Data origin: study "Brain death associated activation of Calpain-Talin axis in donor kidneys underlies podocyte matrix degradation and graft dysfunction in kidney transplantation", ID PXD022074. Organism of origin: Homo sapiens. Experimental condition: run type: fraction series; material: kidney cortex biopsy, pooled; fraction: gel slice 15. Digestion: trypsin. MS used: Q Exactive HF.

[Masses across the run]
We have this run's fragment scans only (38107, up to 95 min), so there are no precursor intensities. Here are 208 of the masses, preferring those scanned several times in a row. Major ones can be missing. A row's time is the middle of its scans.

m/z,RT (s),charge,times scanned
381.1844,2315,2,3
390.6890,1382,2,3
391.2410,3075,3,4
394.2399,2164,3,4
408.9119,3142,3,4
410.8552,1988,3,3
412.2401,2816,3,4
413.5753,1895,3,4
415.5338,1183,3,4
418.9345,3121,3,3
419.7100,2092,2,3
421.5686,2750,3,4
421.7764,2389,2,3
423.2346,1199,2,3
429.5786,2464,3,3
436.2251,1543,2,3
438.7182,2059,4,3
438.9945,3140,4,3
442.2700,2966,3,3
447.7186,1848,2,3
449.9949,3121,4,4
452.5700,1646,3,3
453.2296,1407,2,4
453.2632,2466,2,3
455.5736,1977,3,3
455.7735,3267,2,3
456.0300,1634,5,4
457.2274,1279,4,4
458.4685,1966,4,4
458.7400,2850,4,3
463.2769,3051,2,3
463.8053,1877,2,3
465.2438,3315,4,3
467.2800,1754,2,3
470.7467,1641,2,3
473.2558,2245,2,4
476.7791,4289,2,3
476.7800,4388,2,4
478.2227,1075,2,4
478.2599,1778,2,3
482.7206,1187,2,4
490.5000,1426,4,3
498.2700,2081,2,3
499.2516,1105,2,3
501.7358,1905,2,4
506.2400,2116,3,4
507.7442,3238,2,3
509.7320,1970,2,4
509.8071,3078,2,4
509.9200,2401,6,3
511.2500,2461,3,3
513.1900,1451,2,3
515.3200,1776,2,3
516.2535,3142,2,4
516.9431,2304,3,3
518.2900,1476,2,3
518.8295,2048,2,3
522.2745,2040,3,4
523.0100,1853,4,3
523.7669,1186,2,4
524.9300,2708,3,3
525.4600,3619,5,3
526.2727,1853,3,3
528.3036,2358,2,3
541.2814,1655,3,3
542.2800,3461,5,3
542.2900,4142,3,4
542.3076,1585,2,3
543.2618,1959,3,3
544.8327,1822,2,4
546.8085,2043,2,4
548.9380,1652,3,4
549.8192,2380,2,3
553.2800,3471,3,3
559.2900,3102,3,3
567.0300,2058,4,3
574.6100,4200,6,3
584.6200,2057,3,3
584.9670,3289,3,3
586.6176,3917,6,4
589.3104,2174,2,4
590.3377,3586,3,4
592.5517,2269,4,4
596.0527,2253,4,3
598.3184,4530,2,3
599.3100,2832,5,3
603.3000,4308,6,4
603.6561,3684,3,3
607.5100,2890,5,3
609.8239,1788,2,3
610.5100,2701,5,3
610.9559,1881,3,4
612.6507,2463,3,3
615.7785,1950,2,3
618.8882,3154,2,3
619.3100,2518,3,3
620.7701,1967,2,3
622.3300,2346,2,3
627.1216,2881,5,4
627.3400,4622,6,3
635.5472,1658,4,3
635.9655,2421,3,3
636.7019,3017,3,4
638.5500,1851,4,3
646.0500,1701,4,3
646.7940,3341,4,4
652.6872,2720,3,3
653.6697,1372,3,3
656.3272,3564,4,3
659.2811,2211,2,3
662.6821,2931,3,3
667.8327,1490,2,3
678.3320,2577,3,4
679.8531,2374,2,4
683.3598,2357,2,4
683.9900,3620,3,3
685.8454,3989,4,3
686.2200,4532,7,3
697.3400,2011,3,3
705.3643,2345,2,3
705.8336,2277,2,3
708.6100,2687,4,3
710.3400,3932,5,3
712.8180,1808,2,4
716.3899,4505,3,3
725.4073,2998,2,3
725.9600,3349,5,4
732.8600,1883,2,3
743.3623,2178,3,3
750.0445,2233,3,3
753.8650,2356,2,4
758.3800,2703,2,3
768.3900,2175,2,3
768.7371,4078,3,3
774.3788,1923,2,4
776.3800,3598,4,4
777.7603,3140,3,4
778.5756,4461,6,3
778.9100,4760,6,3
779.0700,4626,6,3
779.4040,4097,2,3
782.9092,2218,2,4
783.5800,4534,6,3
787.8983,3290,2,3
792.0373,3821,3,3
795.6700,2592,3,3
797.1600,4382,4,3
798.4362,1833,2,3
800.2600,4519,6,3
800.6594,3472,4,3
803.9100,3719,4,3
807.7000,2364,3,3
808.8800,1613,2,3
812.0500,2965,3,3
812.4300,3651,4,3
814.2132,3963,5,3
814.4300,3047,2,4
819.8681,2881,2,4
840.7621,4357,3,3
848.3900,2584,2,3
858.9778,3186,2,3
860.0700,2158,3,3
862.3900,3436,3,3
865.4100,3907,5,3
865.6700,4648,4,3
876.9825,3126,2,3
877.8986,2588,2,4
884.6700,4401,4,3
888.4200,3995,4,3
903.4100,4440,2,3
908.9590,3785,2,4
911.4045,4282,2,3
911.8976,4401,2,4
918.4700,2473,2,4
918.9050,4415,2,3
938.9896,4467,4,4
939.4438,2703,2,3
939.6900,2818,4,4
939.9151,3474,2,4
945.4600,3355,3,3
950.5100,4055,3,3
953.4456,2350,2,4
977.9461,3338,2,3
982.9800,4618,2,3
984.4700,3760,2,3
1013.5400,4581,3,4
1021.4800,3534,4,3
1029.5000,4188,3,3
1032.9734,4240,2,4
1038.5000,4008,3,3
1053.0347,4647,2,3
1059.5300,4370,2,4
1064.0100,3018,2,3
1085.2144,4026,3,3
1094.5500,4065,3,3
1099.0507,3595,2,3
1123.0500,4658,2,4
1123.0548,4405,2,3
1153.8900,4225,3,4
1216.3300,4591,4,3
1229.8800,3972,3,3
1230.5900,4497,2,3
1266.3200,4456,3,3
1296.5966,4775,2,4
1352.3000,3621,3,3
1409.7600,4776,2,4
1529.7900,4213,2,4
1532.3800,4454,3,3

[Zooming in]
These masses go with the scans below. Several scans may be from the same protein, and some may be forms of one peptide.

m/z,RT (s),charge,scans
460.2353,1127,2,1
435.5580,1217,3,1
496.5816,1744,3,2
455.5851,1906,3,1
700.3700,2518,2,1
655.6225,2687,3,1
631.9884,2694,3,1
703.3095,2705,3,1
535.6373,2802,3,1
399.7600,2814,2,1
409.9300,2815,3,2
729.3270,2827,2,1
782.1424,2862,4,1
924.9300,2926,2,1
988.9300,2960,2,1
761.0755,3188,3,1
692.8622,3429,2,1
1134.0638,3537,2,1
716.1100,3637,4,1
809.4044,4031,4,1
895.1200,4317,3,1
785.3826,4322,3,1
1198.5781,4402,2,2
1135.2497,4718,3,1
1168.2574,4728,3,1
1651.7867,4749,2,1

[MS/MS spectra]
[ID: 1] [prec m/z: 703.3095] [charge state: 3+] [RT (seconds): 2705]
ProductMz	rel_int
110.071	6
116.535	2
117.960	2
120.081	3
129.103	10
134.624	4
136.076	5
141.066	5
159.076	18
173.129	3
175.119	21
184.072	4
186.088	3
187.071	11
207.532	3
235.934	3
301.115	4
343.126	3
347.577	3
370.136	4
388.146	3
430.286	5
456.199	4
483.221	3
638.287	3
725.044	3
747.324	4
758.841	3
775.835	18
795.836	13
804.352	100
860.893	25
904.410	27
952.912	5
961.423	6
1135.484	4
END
What each peak is: y1 175.119, y3 430.286, y11^2 747.324, y12^2 775.835, y13^2 804.352, y14^2 860.893, y15^2 904.410, y16^2 961.423, b2 187.071, b3 301.115, b4 388.146, y8-17 1135.484, y13-17^2 795.836, y16-17^2 952.912, b4-18 370.136, b5-18 483.221, a2 159.076, int(AN) 186.088, immonium H 110.071, immonium F 120.081
What it could be:
1) N[+0.9840]ANSLGGGFHC[+57.0215]WTC[+57.0215]DVRR, strong, 85%
2) anything else, very weak, 15%

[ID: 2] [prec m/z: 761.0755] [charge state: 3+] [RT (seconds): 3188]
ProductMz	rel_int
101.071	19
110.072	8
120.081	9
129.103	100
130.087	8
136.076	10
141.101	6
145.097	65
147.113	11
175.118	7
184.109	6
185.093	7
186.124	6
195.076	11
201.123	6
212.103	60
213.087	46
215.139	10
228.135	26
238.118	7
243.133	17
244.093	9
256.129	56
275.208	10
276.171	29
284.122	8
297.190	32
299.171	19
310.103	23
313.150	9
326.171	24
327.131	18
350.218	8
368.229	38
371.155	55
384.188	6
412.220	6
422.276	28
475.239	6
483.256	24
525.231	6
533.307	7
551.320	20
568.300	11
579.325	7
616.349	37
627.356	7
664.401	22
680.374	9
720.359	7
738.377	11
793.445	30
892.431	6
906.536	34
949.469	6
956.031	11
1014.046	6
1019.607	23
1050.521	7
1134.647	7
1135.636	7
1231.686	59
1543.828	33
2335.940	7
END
What each peak is: y1 147.113, y2 275.208, y3 422.276, y4 551.320, y5 664.401, y6 793.445, y7 906.536, y8 1019.607, y9 1134.647, y10 1231.686, y10^2 616.349, y13 1543.828, y17^2 956.031, b2 256.129, b3 371.155, b7 738.377, b9 949.469, b9^2 475.239, b10 1050.521, y1-18 129.103, y1-17 130.087, y4-18 533.307, b2-18 238.118, b7-18 720.359, a2 228.135, int(PN-28) 184.109, int(DP-28) 185.093, int(PN) 212.103, int(DP) 213.087, int(LE-28) 215.139, int(LE) 243.133, int(QD) 244.093, int(FK) 276.171, int(DPA) 284.122, int(PAK) 297.190, int(PNT) 313.150, int(PDI) 326.171, int(PAKA) 368.229, int(APNT) 384.188, int(DPAK) 412.220, int(PNTPD) 525.231, int(PDILE) 568.300, int(PAKAPN) 579.325, immonium Q 101.071, immonium F 120.081
What it could be:
1) [+26.0157]-TQDPAKAPNTPDILEIEFKK, strong, 90%

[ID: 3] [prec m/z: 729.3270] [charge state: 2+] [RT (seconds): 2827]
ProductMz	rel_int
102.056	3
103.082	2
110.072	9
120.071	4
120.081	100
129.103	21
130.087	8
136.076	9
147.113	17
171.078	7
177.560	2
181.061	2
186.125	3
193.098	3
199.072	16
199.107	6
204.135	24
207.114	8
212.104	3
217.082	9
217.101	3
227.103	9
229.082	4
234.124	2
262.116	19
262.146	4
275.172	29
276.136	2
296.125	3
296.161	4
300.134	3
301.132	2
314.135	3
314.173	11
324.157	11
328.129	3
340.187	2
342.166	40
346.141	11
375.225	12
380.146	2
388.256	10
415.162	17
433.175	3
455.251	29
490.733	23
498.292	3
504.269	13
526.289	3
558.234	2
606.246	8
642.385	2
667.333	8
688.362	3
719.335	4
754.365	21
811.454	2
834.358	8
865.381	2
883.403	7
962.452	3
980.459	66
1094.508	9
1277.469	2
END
What each peak is: y1 147.113, y3 375.225, y4 504.269, y5 667.333, y6 754.365, y7 883.403, y8 980.459, y8^2 490.733, y9 1094.508, b2 217.082, y1-18 129.103, y1-17 130.087, y8-18 962.452, b2-18 199.072, b3-18 346.141, a1 102.056, int(PE-28) 199.107, int(NP) 212.104, int(PE) 227.103, int(PES-18) 296.125, int(PES) 314.135, int(ESY) 380.146, int(PESYE) 606.246, immonium F 120.081, immonium Y 136.076
What it could be:
1) ESFNPESYELDK, very strong, 99%

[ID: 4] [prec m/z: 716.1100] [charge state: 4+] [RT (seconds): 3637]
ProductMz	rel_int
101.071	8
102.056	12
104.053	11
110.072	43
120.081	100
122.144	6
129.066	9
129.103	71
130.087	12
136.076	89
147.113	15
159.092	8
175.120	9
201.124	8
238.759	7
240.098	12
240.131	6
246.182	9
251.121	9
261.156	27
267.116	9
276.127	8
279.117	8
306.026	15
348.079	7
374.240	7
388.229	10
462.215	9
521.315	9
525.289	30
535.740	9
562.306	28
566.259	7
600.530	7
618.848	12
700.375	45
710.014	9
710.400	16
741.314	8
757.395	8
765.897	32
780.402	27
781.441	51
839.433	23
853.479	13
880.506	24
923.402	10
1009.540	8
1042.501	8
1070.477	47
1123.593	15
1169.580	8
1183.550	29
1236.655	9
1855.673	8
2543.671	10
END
What each peak is: y1 175.120, y4 388.229, y5 525.289, y7 710.400, y8 781.441, y8^3 261.156, y9 880.506, y10 1009.540, y11 1123.593, y11^2 562.306, y12^2 618.848, y13^2 700.375, y14^2 765.897, y15^2 839.433, b7 741.314, b10 1070.477, b10^2 535.740, b11 1183.550, y14-17^2 757.395, b9-18^2 462.215, int(AG) 129.066, int(SL) 201.124, int(FM-28) 251.121, int(FM) 279.117, immonium Q 101.071, immonium E 102.056, immonium M 104.053, immonium H 110.072, immonium F 120.081, immonium Y 136.076
What it could be:
1) DGTTHQTSLELFMYLNEVAGKHGVGR picked at isotope +1, very strong, 99%

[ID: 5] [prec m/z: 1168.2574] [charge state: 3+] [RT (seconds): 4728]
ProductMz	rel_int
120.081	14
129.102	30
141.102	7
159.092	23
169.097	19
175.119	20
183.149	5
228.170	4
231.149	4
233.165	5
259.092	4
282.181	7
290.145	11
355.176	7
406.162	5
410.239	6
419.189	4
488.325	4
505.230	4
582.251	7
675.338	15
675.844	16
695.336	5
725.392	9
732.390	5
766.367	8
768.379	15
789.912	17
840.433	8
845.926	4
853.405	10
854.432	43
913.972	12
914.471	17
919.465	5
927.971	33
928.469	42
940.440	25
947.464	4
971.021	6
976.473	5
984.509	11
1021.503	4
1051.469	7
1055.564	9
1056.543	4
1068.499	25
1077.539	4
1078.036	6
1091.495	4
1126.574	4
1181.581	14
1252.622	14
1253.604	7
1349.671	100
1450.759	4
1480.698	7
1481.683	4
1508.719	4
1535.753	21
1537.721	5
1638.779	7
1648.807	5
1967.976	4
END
What each peak is: y1 175.119, y2 290.145, y3 419.189, y4 582.251, y5 695.336, y6 766.367, y7 853.405, y8 940.440, y9 1068.499, y10 1181.581, y11 1252.622, y12 1349.671, y12^2 675.338, y13 1535.753, y13^2 768.379, b2 228.170, b4 488.325, b6 732.390, b12^2 725.392, b13^2 789.912, b14^2 854.432, b15^2 927.971, b16^2 984.509, b17^2 1077.539, y9-17 1051.469, b14-17^2 845.926, b15-17^2 919.465, int(PA-28) 141.102, int(PA) 169.097, int(EE) 259.092, int(PAI) 282.181, int(WPA) 355.176, int(EEF) 406.162, int(PAIQ) 410.239, int(FIED) 505.230, immonium F 120.081, immonium W 159.092, y12^2 iso1 675.844, b15^2 iso1 928.469, b17^2 iso1 1078.036
What it could be:
1) KVFIEDVSREFVEEFIWPAIQSSALYEDR, very strong, 99%

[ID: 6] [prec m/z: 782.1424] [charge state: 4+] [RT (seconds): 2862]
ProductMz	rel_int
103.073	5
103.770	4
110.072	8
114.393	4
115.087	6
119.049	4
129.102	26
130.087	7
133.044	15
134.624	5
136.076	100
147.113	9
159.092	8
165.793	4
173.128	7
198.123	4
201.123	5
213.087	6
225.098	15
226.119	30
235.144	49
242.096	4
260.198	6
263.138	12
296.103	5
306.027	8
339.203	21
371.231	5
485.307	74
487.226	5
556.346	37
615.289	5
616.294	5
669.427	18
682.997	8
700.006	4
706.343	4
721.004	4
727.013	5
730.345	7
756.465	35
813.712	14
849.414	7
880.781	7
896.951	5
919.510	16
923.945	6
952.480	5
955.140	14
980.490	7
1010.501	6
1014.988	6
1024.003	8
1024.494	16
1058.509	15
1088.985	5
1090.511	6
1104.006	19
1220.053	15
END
What each peak is: y1 147.113, y2 260.198, y4 485.307, y5 556.346, y6 669.427, y7 756.465, y8 919.510, y26^3 955.140, b2 263.138, b4 487.226, b6 615.289, b17^2 923.945, b17^3 616.294, b18^2 980.490, b19^2 1024.003, b19^3 682.997, b20^2 1104.006, y1-18 129.102, y1-17 130.087, y3-17 371.231, b19-18^2 1014.988, b22-18^2 1220.053, a2 235.144, int(LS-28) 173.128, int(PQ-28) 198.123, int(LS) 201.123, int(SH) 225.098, int(PQ) 226.119, int(PQI) 339.203, immonium H 110.072, immonium C(cam) 133.044, immonium Y 136.076
What it could be:
1) YVSHGATGKGNDQVRFELSC[+57.0215]YSLAPQIK, strong, 90%

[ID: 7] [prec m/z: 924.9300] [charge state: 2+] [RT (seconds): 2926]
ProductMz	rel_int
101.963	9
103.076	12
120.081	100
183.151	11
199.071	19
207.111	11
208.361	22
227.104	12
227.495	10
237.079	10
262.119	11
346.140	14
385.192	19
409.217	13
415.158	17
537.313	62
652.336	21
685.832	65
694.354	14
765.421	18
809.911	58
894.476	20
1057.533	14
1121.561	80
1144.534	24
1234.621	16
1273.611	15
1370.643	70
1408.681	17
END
What each peak is: y3 409.217, y4 537.313, y5 652.336, y6 765.421, y7 894.476, y8 1057.533, y10 1273.611, y11 1370.643, y11^2 685.832, b2-18 199.071, b3-18 346.140, int(PE) 227.104, int(FN) 262.119, immonium F 120.081
What it could be:
1) ESFNPESYELDKSFR picked at isotope +1, strong, 95%

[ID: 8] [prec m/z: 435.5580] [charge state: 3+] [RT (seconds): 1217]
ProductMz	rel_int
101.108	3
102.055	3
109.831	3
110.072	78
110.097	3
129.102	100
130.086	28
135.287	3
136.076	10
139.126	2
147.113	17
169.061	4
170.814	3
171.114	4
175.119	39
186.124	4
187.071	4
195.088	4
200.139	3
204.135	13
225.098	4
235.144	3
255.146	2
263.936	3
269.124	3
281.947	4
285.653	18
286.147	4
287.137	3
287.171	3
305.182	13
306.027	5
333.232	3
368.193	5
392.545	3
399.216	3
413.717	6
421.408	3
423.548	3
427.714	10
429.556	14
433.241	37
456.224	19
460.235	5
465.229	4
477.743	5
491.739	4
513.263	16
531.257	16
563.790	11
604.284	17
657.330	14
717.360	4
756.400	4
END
What each peak is: y1 147.113, y2 204.135, y3 305.182, y5 433.241, y6^2 285.653, y7 657.330, y8 756.400, y9^2 460.235, y12^3 392.545, b2 187.071, b9^2 465.229, y1-18 129.102, y1-17 130.086, y2-18 186.124, y3-18 287.171, b2-18 169.061, b5-18 531.257, b7-18 717.360, b8-18^2 427.714, b9-18^2 456.224, b10-18^2 491.739, a1 102.055, precursor-18^3 429.556, int(HG) 195.088, int(AK) 200.139, int(SH) 225.098, int(GATG) 287.137, immonium K 101.108, immonium H 110.072, immonium Y 136.076
What it could be:
1) EGAKYVSHGATGK, very strong, 99%

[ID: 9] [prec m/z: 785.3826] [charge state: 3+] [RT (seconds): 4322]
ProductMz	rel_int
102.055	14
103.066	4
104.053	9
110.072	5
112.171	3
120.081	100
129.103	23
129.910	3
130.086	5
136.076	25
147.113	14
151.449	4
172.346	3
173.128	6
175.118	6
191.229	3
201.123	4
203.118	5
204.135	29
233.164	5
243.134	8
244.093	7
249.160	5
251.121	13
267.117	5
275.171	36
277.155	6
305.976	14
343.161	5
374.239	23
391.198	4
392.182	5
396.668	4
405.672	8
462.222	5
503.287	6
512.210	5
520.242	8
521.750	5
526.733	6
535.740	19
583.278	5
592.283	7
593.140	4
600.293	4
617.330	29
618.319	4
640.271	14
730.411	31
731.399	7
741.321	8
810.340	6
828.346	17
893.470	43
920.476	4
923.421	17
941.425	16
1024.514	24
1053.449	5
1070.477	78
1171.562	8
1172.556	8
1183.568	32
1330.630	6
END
What each peak is: y1 147.113, y2 204.135, y3 275.171, y4 374.239, y5 503.287, y6 617.330, y7 730.411, y8 893.470, y9 1024.514, y10 1171.562, b5 512.210, b6 640.271, b7 741.321, b8 828.346, b9 941.425, b10 1070.477, b10^2 535.740, b11 1183.568, b11^2 592.283, b12 1330.630, y1-18 129.103, y1-17 130.086, y6-17 600.293, b8-18 810.340, b8-18^2 405.672, b9-18 923.421, b9-18^2 462.222, b10-17 1053.449, b10-18^2 526.733, b11-18^2 583.278, int(SL-28) 173.128, int(SL) 201.123, int(LE) 243.134, int(NE) 244.093, int(YL-28) 249.160, int(YL) 277.155, int(NEV) 343.161, int(YLN) 391.198, int(YLNE) 520.242, immonium E 102.055, immonium M 104.053, immonium H 110.072, immonium F 120.081, immonium Y 136.076, y10 iso1 1172.556
What it could be:
1) DGTTHQTSLELFMYLNEVAGK, very strong, 99%

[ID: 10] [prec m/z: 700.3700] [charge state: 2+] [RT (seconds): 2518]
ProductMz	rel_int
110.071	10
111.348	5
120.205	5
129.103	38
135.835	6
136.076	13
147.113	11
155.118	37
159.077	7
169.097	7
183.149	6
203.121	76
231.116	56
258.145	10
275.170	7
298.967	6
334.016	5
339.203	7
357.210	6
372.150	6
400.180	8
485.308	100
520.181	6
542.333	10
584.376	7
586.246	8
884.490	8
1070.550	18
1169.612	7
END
What each peak is: y1 147.113, y2 275.170, y4 485.308, y5 584.376, y7 884.490, y9 1070.550, y10 1169.612, b2 231.116, y1-18 129.103, y2-17 258.145, a2 203.121, int(PIQ) 339.203, int(ANE[+57.0215]) 372.150, int(NE[+57.0215]V) 400.180
What it could be:
1) VMVDANE[+57.0215]VPIQK, weak, 55%
2) VMVD[+57.0215]ANEVPIQK, very weak, 15%
3) anything else, very weak, 30%

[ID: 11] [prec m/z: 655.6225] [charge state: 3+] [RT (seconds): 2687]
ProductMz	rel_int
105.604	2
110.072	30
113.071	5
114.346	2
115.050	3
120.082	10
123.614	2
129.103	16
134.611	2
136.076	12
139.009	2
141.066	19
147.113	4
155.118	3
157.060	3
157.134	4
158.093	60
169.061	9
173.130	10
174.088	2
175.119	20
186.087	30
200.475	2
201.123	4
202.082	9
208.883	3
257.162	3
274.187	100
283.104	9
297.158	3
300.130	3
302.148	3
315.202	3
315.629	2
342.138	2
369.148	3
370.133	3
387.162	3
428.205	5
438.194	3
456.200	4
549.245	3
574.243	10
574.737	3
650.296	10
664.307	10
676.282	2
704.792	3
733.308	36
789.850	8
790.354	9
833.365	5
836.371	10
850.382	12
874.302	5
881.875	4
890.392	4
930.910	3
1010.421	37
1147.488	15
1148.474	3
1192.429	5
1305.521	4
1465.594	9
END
What each peak is: y1 175.119, y2 274.187, y4 549.245, y5 650.296, y6 836.371, y7 1010.421, y8 1147.488, y8^2 574.243, y10^2 676.282, y11^2 704.792, y12^2 733.308, y13^2 789.850, y14^2 833.365, y15^2 890.392, b2 186.087, b3 300.130, b4 387.162, y2-17 257.162, y15-17^2 881.875, b2-17 169.061, b3-17 283.104, b4-18 369.148, b4-17 370.133, a2 158.093, int(GG) 115.050, int(SL-28) 173.130, int(NS-28) 174.088, int(SL) 201.123, int(NS) 202.082, immonium H 110.072, immonium F 120.082, y13^2 iso1 790.354
What it could be:
1) NANSLGGGFHC[+71.0371]WTC[+57.0215]DVR, strong, 90%

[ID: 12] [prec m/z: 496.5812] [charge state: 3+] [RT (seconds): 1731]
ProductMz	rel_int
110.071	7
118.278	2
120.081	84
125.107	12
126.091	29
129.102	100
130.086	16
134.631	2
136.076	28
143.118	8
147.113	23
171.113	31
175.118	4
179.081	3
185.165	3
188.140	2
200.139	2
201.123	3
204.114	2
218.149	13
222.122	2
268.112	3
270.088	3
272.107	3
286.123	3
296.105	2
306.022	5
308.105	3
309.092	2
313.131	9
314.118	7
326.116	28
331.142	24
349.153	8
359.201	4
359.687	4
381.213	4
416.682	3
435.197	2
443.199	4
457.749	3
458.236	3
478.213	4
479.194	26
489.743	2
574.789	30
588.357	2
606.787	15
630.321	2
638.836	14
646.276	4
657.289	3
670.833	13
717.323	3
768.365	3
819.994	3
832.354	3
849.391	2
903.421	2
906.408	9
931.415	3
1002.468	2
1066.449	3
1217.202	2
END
What each peak is: y1 147.113, y2 218.149, y3 381.213, y5 657.289, y7^2 443.199, y10^2 606.787, y11^2 670.833, b6^2 359.687, b8^2 489.743, y1-18 129.102, y1-17 130.086, y2-18 200.139, y2-17 201.123, y10-64^2 574.789, y11-64^2 638.836, immonium F 120.081, immonium Y 136.076
What it could be:
1) FKGRNDLM[+15.9949]EYAK, very strong, 99%

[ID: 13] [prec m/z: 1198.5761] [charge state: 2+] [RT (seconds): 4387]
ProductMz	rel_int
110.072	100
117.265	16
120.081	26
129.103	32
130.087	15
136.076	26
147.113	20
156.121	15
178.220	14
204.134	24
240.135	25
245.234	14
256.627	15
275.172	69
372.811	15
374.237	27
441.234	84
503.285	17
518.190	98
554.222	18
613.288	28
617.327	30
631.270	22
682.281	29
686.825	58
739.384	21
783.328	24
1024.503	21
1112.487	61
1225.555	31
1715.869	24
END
Against scan 9, the neutral mass is about 42.01 Da heavier. Shared peaks include that scan's y1, y2, y3, y4, y5, y6 and y9. Moved by the same mass: that scan's b5 to 554.222, b6 to 682.281, b7 to 783.328, b10 to 1112.487, b11 to 1225.555.
What each peak is: y1 147.113, y2 204.134, y3 275.172, y4 374.237, y5 503.285, y6 617.327, y9 1024.503, b5 554.222, b6 682.281, b7 783.328, b10 1112.487, b11 1225.555, b11^2 613.288, b12^2 686.825, y1-18 129.103, y1-17 130.087, immonium H 110.072, immonium F 120.081, immonium Y 136.076
What it could be:
1) [+42.0106]-DGTTHQTSLELFMYLNEVAGK, weak, 50%
2) anything else, weak, 50%

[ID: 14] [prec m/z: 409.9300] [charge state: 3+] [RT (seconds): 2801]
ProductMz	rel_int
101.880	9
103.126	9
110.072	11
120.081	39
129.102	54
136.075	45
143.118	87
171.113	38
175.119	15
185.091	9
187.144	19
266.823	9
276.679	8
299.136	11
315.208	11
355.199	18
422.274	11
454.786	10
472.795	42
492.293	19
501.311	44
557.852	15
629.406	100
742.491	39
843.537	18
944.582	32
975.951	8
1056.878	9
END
What each peak is: y1 175.119, y4 501.311, y5 629.406, y5^2 315.208, y6 742.491, y7 843.537, y7^2 422.274, y8 944.582, y8^2 472.795, y10^2 557.852, b2 171.113, a2 143.118
What it could be:
1) LGITTIKVNIR, very strong, 99%

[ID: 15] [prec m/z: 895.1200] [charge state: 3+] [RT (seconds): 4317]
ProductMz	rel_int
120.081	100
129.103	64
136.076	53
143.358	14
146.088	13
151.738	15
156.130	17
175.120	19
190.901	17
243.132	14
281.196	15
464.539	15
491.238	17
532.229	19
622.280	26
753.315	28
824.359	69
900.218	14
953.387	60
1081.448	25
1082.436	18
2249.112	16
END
What each peak is: y1 175.120, y4 491.238, y5 622.280, y6 753.315, y7 824.359, y8 953.387, y9 1081.448, y9-18^2 532.229, int(EL) 243.132, immonium Y 136.076
What it could be:
1) IKLVVTQEDVELAYQEAMMNMAR picked at isotope +1, strong, 85%
2) anything else, very weak, 15%

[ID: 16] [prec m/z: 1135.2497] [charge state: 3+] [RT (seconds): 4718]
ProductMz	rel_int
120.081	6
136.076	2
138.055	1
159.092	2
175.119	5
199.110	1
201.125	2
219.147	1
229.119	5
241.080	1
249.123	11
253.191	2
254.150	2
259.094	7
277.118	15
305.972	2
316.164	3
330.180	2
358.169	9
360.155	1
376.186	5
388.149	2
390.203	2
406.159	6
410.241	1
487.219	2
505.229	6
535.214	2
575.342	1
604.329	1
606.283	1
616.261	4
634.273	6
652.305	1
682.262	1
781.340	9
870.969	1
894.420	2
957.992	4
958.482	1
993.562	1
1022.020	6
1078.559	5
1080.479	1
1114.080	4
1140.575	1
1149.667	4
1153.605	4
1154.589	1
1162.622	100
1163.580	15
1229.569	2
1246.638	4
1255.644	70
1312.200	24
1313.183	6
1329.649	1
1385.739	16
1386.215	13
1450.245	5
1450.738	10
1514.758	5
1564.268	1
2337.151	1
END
What each peak is: y1 175.119, y9 993.562, y10 1149.667, y10^2 575.342, y15^2 870.969, y17^2 957.992, y18^2 1022.020, y19^2 1078.559, y20^2 1114.080, y21^2 1162.622, y22^2 1255.644, y23^2 1312.200, y24^2 1385.739, y25^2 1450.245, y26^2 1514.758, b2 277.118, b3 376.186, b4 505.229, b5 634.273, b6 781.340, b7 894.420, y21-18^2 1153.605, y22-18^2 1246.638, b4-18 487.219, b5-18 616.261, a2 249.123, int(SL) 201.125, int(VE) 229.119, int(EE-18) 241.080, int(EE) 259.094, int(EEF-18) 388.149, int(EFI) 390.203, int(EEF) 406.159, int(PAIQ) 410.241, immonium F 120.081, immonium Y 136.076, immonium W 159.092, y25^2 iso1 1450.738
What it could be:
1) EFVEEFIWPAIQSSALYEDRYLLGTSLAR, very strong, 99%

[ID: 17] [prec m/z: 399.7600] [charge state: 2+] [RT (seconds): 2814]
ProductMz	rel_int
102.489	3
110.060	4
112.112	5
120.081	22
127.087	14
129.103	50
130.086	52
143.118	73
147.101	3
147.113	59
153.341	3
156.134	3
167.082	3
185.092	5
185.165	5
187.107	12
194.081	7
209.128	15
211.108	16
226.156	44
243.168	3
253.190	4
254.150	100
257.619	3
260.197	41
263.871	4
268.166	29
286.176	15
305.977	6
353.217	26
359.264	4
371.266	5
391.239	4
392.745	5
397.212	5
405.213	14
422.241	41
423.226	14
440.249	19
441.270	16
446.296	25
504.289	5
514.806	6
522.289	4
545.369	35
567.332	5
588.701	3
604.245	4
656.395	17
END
What each peak is: y1 147.113, y2 260.197, y3 359.264, y4 446.296, y5 545.369, b2 254.150, b3 353.217, b4 440.249, y1-18 129.103, y1-17 130.086, y2-17 243.168, y6-17 656.395, b4-18 422.241, b4-17 423.226, b5-17 522.289, a2 226.156, precursor-17^2 391.239, int(VS) 187.107, int(VSV-18) 268.166, int(VSV) 286.176
What it could be:
1) [+26.0157]-VQVSVLK, strong, 90%

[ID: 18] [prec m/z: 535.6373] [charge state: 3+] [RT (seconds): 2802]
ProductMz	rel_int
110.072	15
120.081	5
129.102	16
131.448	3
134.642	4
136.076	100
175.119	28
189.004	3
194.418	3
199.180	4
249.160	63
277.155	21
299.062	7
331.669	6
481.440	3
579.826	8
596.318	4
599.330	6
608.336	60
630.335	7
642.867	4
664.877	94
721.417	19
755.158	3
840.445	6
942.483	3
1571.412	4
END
What each peak is: y1 175.119, y5 630.335, y10^2 579.826, y11^2 608.336, y12^2 664.877, y13^2 721.417, b2 277.155, y7-17 840.445, y11-18^2 599.330, a2 249.160, immonium Y 136.076
What it could be:
1) YLLGTSLARPC[+71.0371]IAR, very weak, 35%
2) anything else, moderate, 65%

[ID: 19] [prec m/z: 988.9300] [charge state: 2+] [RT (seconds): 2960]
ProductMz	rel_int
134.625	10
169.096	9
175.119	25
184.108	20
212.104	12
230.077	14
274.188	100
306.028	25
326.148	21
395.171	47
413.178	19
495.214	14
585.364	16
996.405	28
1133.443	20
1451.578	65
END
What each peak is: y1 175.119, y2 274.188, y7 996.405, y8 1133.443, y12 1451.578, b2 212.104, b3 326.148, b4 413.178, b4-18 395.171, a2 184.108
What it could be:
1) [+26.0157]-NANSLGGGFHC[+57.0215]WTC[+57.0215]DVR, strong, 90%

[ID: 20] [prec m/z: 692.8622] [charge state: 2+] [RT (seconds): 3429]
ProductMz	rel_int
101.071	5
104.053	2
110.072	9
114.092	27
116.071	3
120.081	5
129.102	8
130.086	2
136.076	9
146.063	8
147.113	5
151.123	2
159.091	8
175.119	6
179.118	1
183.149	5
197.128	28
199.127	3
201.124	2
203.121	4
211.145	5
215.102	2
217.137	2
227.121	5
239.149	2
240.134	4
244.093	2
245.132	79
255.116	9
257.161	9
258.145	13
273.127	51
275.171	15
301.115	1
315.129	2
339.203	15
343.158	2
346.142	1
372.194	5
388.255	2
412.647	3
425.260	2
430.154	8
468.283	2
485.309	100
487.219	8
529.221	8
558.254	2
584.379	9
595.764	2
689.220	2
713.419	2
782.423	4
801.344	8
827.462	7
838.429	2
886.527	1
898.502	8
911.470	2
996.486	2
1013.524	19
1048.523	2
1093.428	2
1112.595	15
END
What each peak is: y1 147.113, y2 275.171, y3 388.255, y4 485.309, y5 584.379, y6 713.419, y7 827.462, y8 898.502, y9 1013.524, y10 1112.595, b2 273.127, b3 372.194, b4 487.219, b5 558.254, b7 801.344, y1-18 129.102, y1-17 130.086, y2-18 257.161, y2-17 258.145, y4-17 468.283, b2-18 255.116, a2 245.132, int(PI-28) 183.149, int(VP) 197.128, int(PI) 211.145, int(VD) 215.102, int(NE) 244.093, int(DAN) 301.115, int(ANE) 315.129, int(PIQ) 339.203, int(DANE) 430.154, immonium Q 101.071, immonium M 104.053
What it could be:
1) [+26.0157]-VM[+15.9949]VDANEVPIQK, strong, 90%

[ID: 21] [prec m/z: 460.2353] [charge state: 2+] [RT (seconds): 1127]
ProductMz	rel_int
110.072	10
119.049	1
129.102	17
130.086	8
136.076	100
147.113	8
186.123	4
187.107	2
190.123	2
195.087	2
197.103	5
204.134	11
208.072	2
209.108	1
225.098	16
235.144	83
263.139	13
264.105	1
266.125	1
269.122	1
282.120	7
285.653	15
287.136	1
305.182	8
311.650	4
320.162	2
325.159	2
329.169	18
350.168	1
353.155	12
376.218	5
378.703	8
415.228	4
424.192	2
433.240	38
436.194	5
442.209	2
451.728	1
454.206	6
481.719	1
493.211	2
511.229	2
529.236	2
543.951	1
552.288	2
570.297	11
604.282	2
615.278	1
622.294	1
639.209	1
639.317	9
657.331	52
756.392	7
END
Compared with scan 8, the neutral mass is about 385.20 Da lighter. Shared peaks include that scan's y1, y2, y3, y5, y6^2, y7 and y8.
What each peak is: y1 147.113, y2 204.134, y3 305.182, y4 376.218, y5 433.240, y6 570.297, y6^2 285.653, y7 657.331, y7^2 329.169, y8 756.392, y8^2 378.703, b2 263.139, b3 350.168, y1-18 129.102, y1-17 130.086, y2-18 186.123, y2-17 187.107, y5-18 415.228, y6-18 552.288, y7-18 639.317, y7-18^2 320.162, a2 235.144, int(HG) 195.087, int(SH-28) 197.103, int(SH) 225.098, int(HGA) 266.125, int(SHG) 282.120, int(GATG) 287.136, int(SHGA) 353.155, immonium H 110.072, immonium Y 136.076
What it could be:
1) YVSHGATGK, very strong, 99%

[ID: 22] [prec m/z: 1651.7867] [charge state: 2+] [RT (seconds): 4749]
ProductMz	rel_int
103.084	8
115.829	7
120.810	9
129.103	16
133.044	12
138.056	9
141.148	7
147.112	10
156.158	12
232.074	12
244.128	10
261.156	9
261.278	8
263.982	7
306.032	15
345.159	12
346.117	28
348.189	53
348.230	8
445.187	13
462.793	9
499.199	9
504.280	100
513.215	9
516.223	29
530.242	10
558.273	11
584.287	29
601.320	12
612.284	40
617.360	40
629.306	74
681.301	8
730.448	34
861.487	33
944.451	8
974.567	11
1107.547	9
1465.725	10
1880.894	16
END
What each peak is: y1 147.112, y2 261.156, y3 348.189, y5 504.280, y6 617.360, y7 730.448, y8 861.487, y9 974.567, y17 1880.894, b3 345.159, b5 530.242, b6 629.306, b9 944.451, y1-18 129.103, y2-17 244.128, b5-17 513.215, b6-17 612.284, int(AC[+57.0215]) 232.074, int(C[+57.0215]AN) 346.117, int(C[+57.0215]ANV) 445.187, immonium C(cam) 133.044
What it could be:
1) IAC[+57.0215]ANVLSDLYAMGVTEC[+57.0215]DNMLMLLGVSNK, strong, 90%

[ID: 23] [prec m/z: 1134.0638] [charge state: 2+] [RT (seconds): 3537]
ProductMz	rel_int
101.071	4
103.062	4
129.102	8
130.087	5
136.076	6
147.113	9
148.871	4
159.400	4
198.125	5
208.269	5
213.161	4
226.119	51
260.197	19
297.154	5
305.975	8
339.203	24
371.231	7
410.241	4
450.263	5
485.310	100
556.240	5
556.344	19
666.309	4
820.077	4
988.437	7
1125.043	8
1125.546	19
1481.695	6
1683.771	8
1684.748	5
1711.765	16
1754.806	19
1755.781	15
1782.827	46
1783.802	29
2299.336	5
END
What each peak is: y1 147.113, y2 260.197, y4 485.310, y5 556.344, b5 556.240, b8 988.437, b14 1711.765, b15 1782.827, y1-18 129.102, y1-17 130.087, y3-17 371.231, precursor-18^2 1125.043, precursor-17^2 1125.546, int(PQ-28) 198.125, int(PQ) 226.119, int(APQ) 297.154, int(PQI) 339.203, int(LAPQ) 410.241, immonium Q 101.071, immonium Y 136.076
What it could be:
1) [+42.0106]-GNDQVRFELSC[+57.0215]YSLAPQIK, very weak, 35%
2) anything else, moderate, 65%

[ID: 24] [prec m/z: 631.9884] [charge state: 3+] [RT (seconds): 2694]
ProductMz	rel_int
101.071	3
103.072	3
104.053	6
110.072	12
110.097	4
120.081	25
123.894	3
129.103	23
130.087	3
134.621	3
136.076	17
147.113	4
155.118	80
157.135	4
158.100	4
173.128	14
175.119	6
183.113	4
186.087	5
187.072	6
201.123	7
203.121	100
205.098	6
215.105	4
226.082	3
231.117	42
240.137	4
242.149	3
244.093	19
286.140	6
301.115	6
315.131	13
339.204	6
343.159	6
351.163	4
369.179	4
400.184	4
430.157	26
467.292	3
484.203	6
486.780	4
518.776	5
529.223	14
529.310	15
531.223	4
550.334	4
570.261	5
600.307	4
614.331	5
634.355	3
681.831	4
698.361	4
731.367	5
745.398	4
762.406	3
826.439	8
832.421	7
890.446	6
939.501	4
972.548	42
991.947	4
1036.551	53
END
What each peak is: y1 147.113, y4 570.261, y5 698.361, y7 939.501, y8 1036.551, y8^2 518.776, y14^2 832.421, b2 231.117, y1-18 129.103, y1-17 130.087, y5-64 634.355, y8-64 972.548, y8-64^2 486.780, a2 203.121, int(VDA) 286.140, int(DAN) 301.115, int(ANE) 315.131, int(PIQ) 339.204, int(NEV) 343.159, int(VDAN) 400.184, int(DANE) 430.157, int(PIQKM[+15.9949]) 614.331, immonium Q 101.071, immonium M 104.053, immonium F 120.081
What it could be:
1) VMVDANEVPIQKM[+15.9949]FEK, strong, 85%
2) anything else, very weak, 15%

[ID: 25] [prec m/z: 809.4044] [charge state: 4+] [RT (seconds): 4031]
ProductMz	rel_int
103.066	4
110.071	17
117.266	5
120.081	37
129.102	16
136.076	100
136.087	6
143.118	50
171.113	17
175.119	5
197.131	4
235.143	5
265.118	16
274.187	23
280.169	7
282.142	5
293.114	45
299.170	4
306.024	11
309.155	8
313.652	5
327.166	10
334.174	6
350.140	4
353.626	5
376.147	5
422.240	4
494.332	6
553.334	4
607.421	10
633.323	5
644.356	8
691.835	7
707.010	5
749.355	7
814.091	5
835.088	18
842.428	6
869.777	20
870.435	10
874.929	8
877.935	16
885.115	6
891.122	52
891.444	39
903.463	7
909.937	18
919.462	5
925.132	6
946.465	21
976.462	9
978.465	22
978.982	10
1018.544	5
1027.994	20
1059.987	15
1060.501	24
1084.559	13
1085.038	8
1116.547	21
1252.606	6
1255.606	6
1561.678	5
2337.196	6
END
What each peak is: y1 175.119, y2 274.187, y4^2 280.169, y11^2 691.835, y12^2 749.355, y15^2 909.937, y16^2 978.465, y17^2 1059.987, y17^3 707.010, y18^2 1116.547, y21^3 835.088, y23^3 891.122, b2 171.113, b3 334.174, a2 143.118, int(YE-28) 265.118, int(YE) 293.114, int(TPAG) 327.166, int(PAGTIL) 553.334, immonium H 110.071, immonium F 120.081, immonium Y 136.076
What it could be:
1) GIYETPAGTILYHAHLDIEAFTM[+15.9949]DREVR, strong, 90%

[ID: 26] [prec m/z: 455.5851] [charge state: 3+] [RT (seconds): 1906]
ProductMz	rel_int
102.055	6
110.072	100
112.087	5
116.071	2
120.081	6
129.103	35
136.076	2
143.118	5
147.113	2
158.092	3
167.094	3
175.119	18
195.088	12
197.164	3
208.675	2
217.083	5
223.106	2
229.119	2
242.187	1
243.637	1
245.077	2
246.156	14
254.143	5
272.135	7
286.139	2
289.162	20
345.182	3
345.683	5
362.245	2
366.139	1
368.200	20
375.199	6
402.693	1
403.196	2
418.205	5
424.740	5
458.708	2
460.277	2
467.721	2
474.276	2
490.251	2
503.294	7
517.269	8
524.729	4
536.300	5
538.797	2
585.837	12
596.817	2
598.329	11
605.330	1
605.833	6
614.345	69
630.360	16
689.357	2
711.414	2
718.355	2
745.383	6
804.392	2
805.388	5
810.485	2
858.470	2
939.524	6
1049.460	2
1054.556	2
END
What each peak is: y1 175.119, y2 289.162, y3 418.205, y4 517.269, y5 630.360, y6 745.383, y7 858.470, y9^2 536.300, y10^2 585.837, y11^2 614.345, b2 195.088, b5^2 254.143, b7^2 368.200, b8^2 424.740, b9^2 474.276, b10^2 538.797, y1-17 158.092, y2-17 272.135, y11-17^2 605.833, b5-17 490.251, a2 167.094, int(ID) 229.119, immonium E 102.055, immonium H 110.072, immonium R-17 112.087
What it could be:
1) HGVGRIDIVENR, very strong, 99%

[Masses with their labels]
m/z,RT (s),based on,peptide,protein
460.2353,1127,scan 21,YVSHGATGK,ASS1
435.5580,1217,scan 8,EGAKYVSHGATGK,ASS1
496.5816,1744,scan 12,FKGRNDLM[+15.9949]EYAK,ASS1
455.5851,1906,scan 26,HGVGRIDIVENR,ASS1
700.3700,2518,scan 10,VMVDANE[+57.0215]VPIQK (uncertain),"GATM, if the peptide is right"
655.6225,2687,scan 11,NANSLGGGFHC[+71.0371]WTC[+57.0215]DVR,GATM
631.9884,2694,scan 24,VMVDANEVPIQKM[+15.9949]FEK,GATM
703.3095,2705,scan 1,N[+0.9840]ANSLGGGFHC[+57.0215]WTC[+57.0215]DVRR,GATM
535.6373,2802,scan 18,YLLGTSLARPC[+71.0371]IAR (only a guess),"ASS1, if the peptide is right"
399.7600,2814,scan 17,[+26.0157]-VQVSVLK,ASS1
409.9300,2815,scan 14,LGITTIKVNIR,GATM
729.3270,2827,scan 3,ESFNPESYELDK,SEPHS1
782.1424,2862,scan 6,YVSHGATGKGNDQVRFELSC[+57.0215]YSLAPQIK,ASS1
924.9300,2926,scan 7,ESFNPESYELDKSFR picked at isotope +1,SEPHS1
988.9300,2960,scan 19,[+26.0157]-NANSLGGGFHC[+57.0215]WTC[+57.0215]DVR,GATM
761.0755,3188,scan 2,[+26.0157]-TQDPAKAPNTPDILEIEFKK,ASS1
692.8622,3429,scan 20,[+26.0157]-VM[+15.9949]VDANEVPIQK,GATM
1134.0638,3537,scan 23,[+42.0106]-GNDQVRFELSC[+57.0215]YSLAPQIK (only a guess),"ASS1, if the peptide is right"
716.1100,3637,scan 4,DGTTHQTSLELFMYLNEVAGKHGVGR picked at isotope +1,ASS1
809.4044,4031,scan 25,GIYETPAGTILYHAHLDIEAFTM[+15.9949]DREVR,ASS1
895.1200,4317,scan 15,IKLVVTQEDVELAYQEAMMNMAR picked at isotope +1,SEPHS1
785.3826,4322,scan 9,DGTTHQTSLELFMYLNEVAGK,ASS1
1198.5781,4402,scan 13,[+42.0106]-DGTTHQTSLELFMYLNEVAGK (uncertain),"ASS1, if the peptide is right"
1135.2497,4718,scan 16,EFVEEFIWPAIQSSALYEDRYLLGTSLAR,ASS1
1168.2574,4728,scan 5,KVFIEDVSREFVEEFIWPAIQSSALYEDR,ASS1
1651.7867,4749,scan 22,IAC[+57.0215]ANVLSDLYAMGVTEC[+57.0215]DNMLMLLGVSNK,SEPHS1

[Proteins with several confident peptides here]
- Scans 1, 11, 14, 19, 20 and 24: 5 peptides of Glycine amidinotransferase, mitochondrial (GATM, P50440). These scans cover residues 370-414 of its 423 residues. Scan 10 may belong here too.
- Scans 2, 4, 5, 6, 8, 9, 12, 16, 17, 21, 25 and 26: 12 peptides of Argininosuccinate synthase (ASS1, P00966). These scans cover residues 58-95, 109-140, 154-165, 210-229, 240-272, 280-307 and 349-355 of its 412 residues. Scans 13, 18 and 23 may belong here too.
- Scans 3, 7, 15 and 22: 4 peptides of Selenide, water dikinase 1 (SEPHS1, P49903). These scans cover residues 5-19, 102-131 and 224-246 of its 392 residues.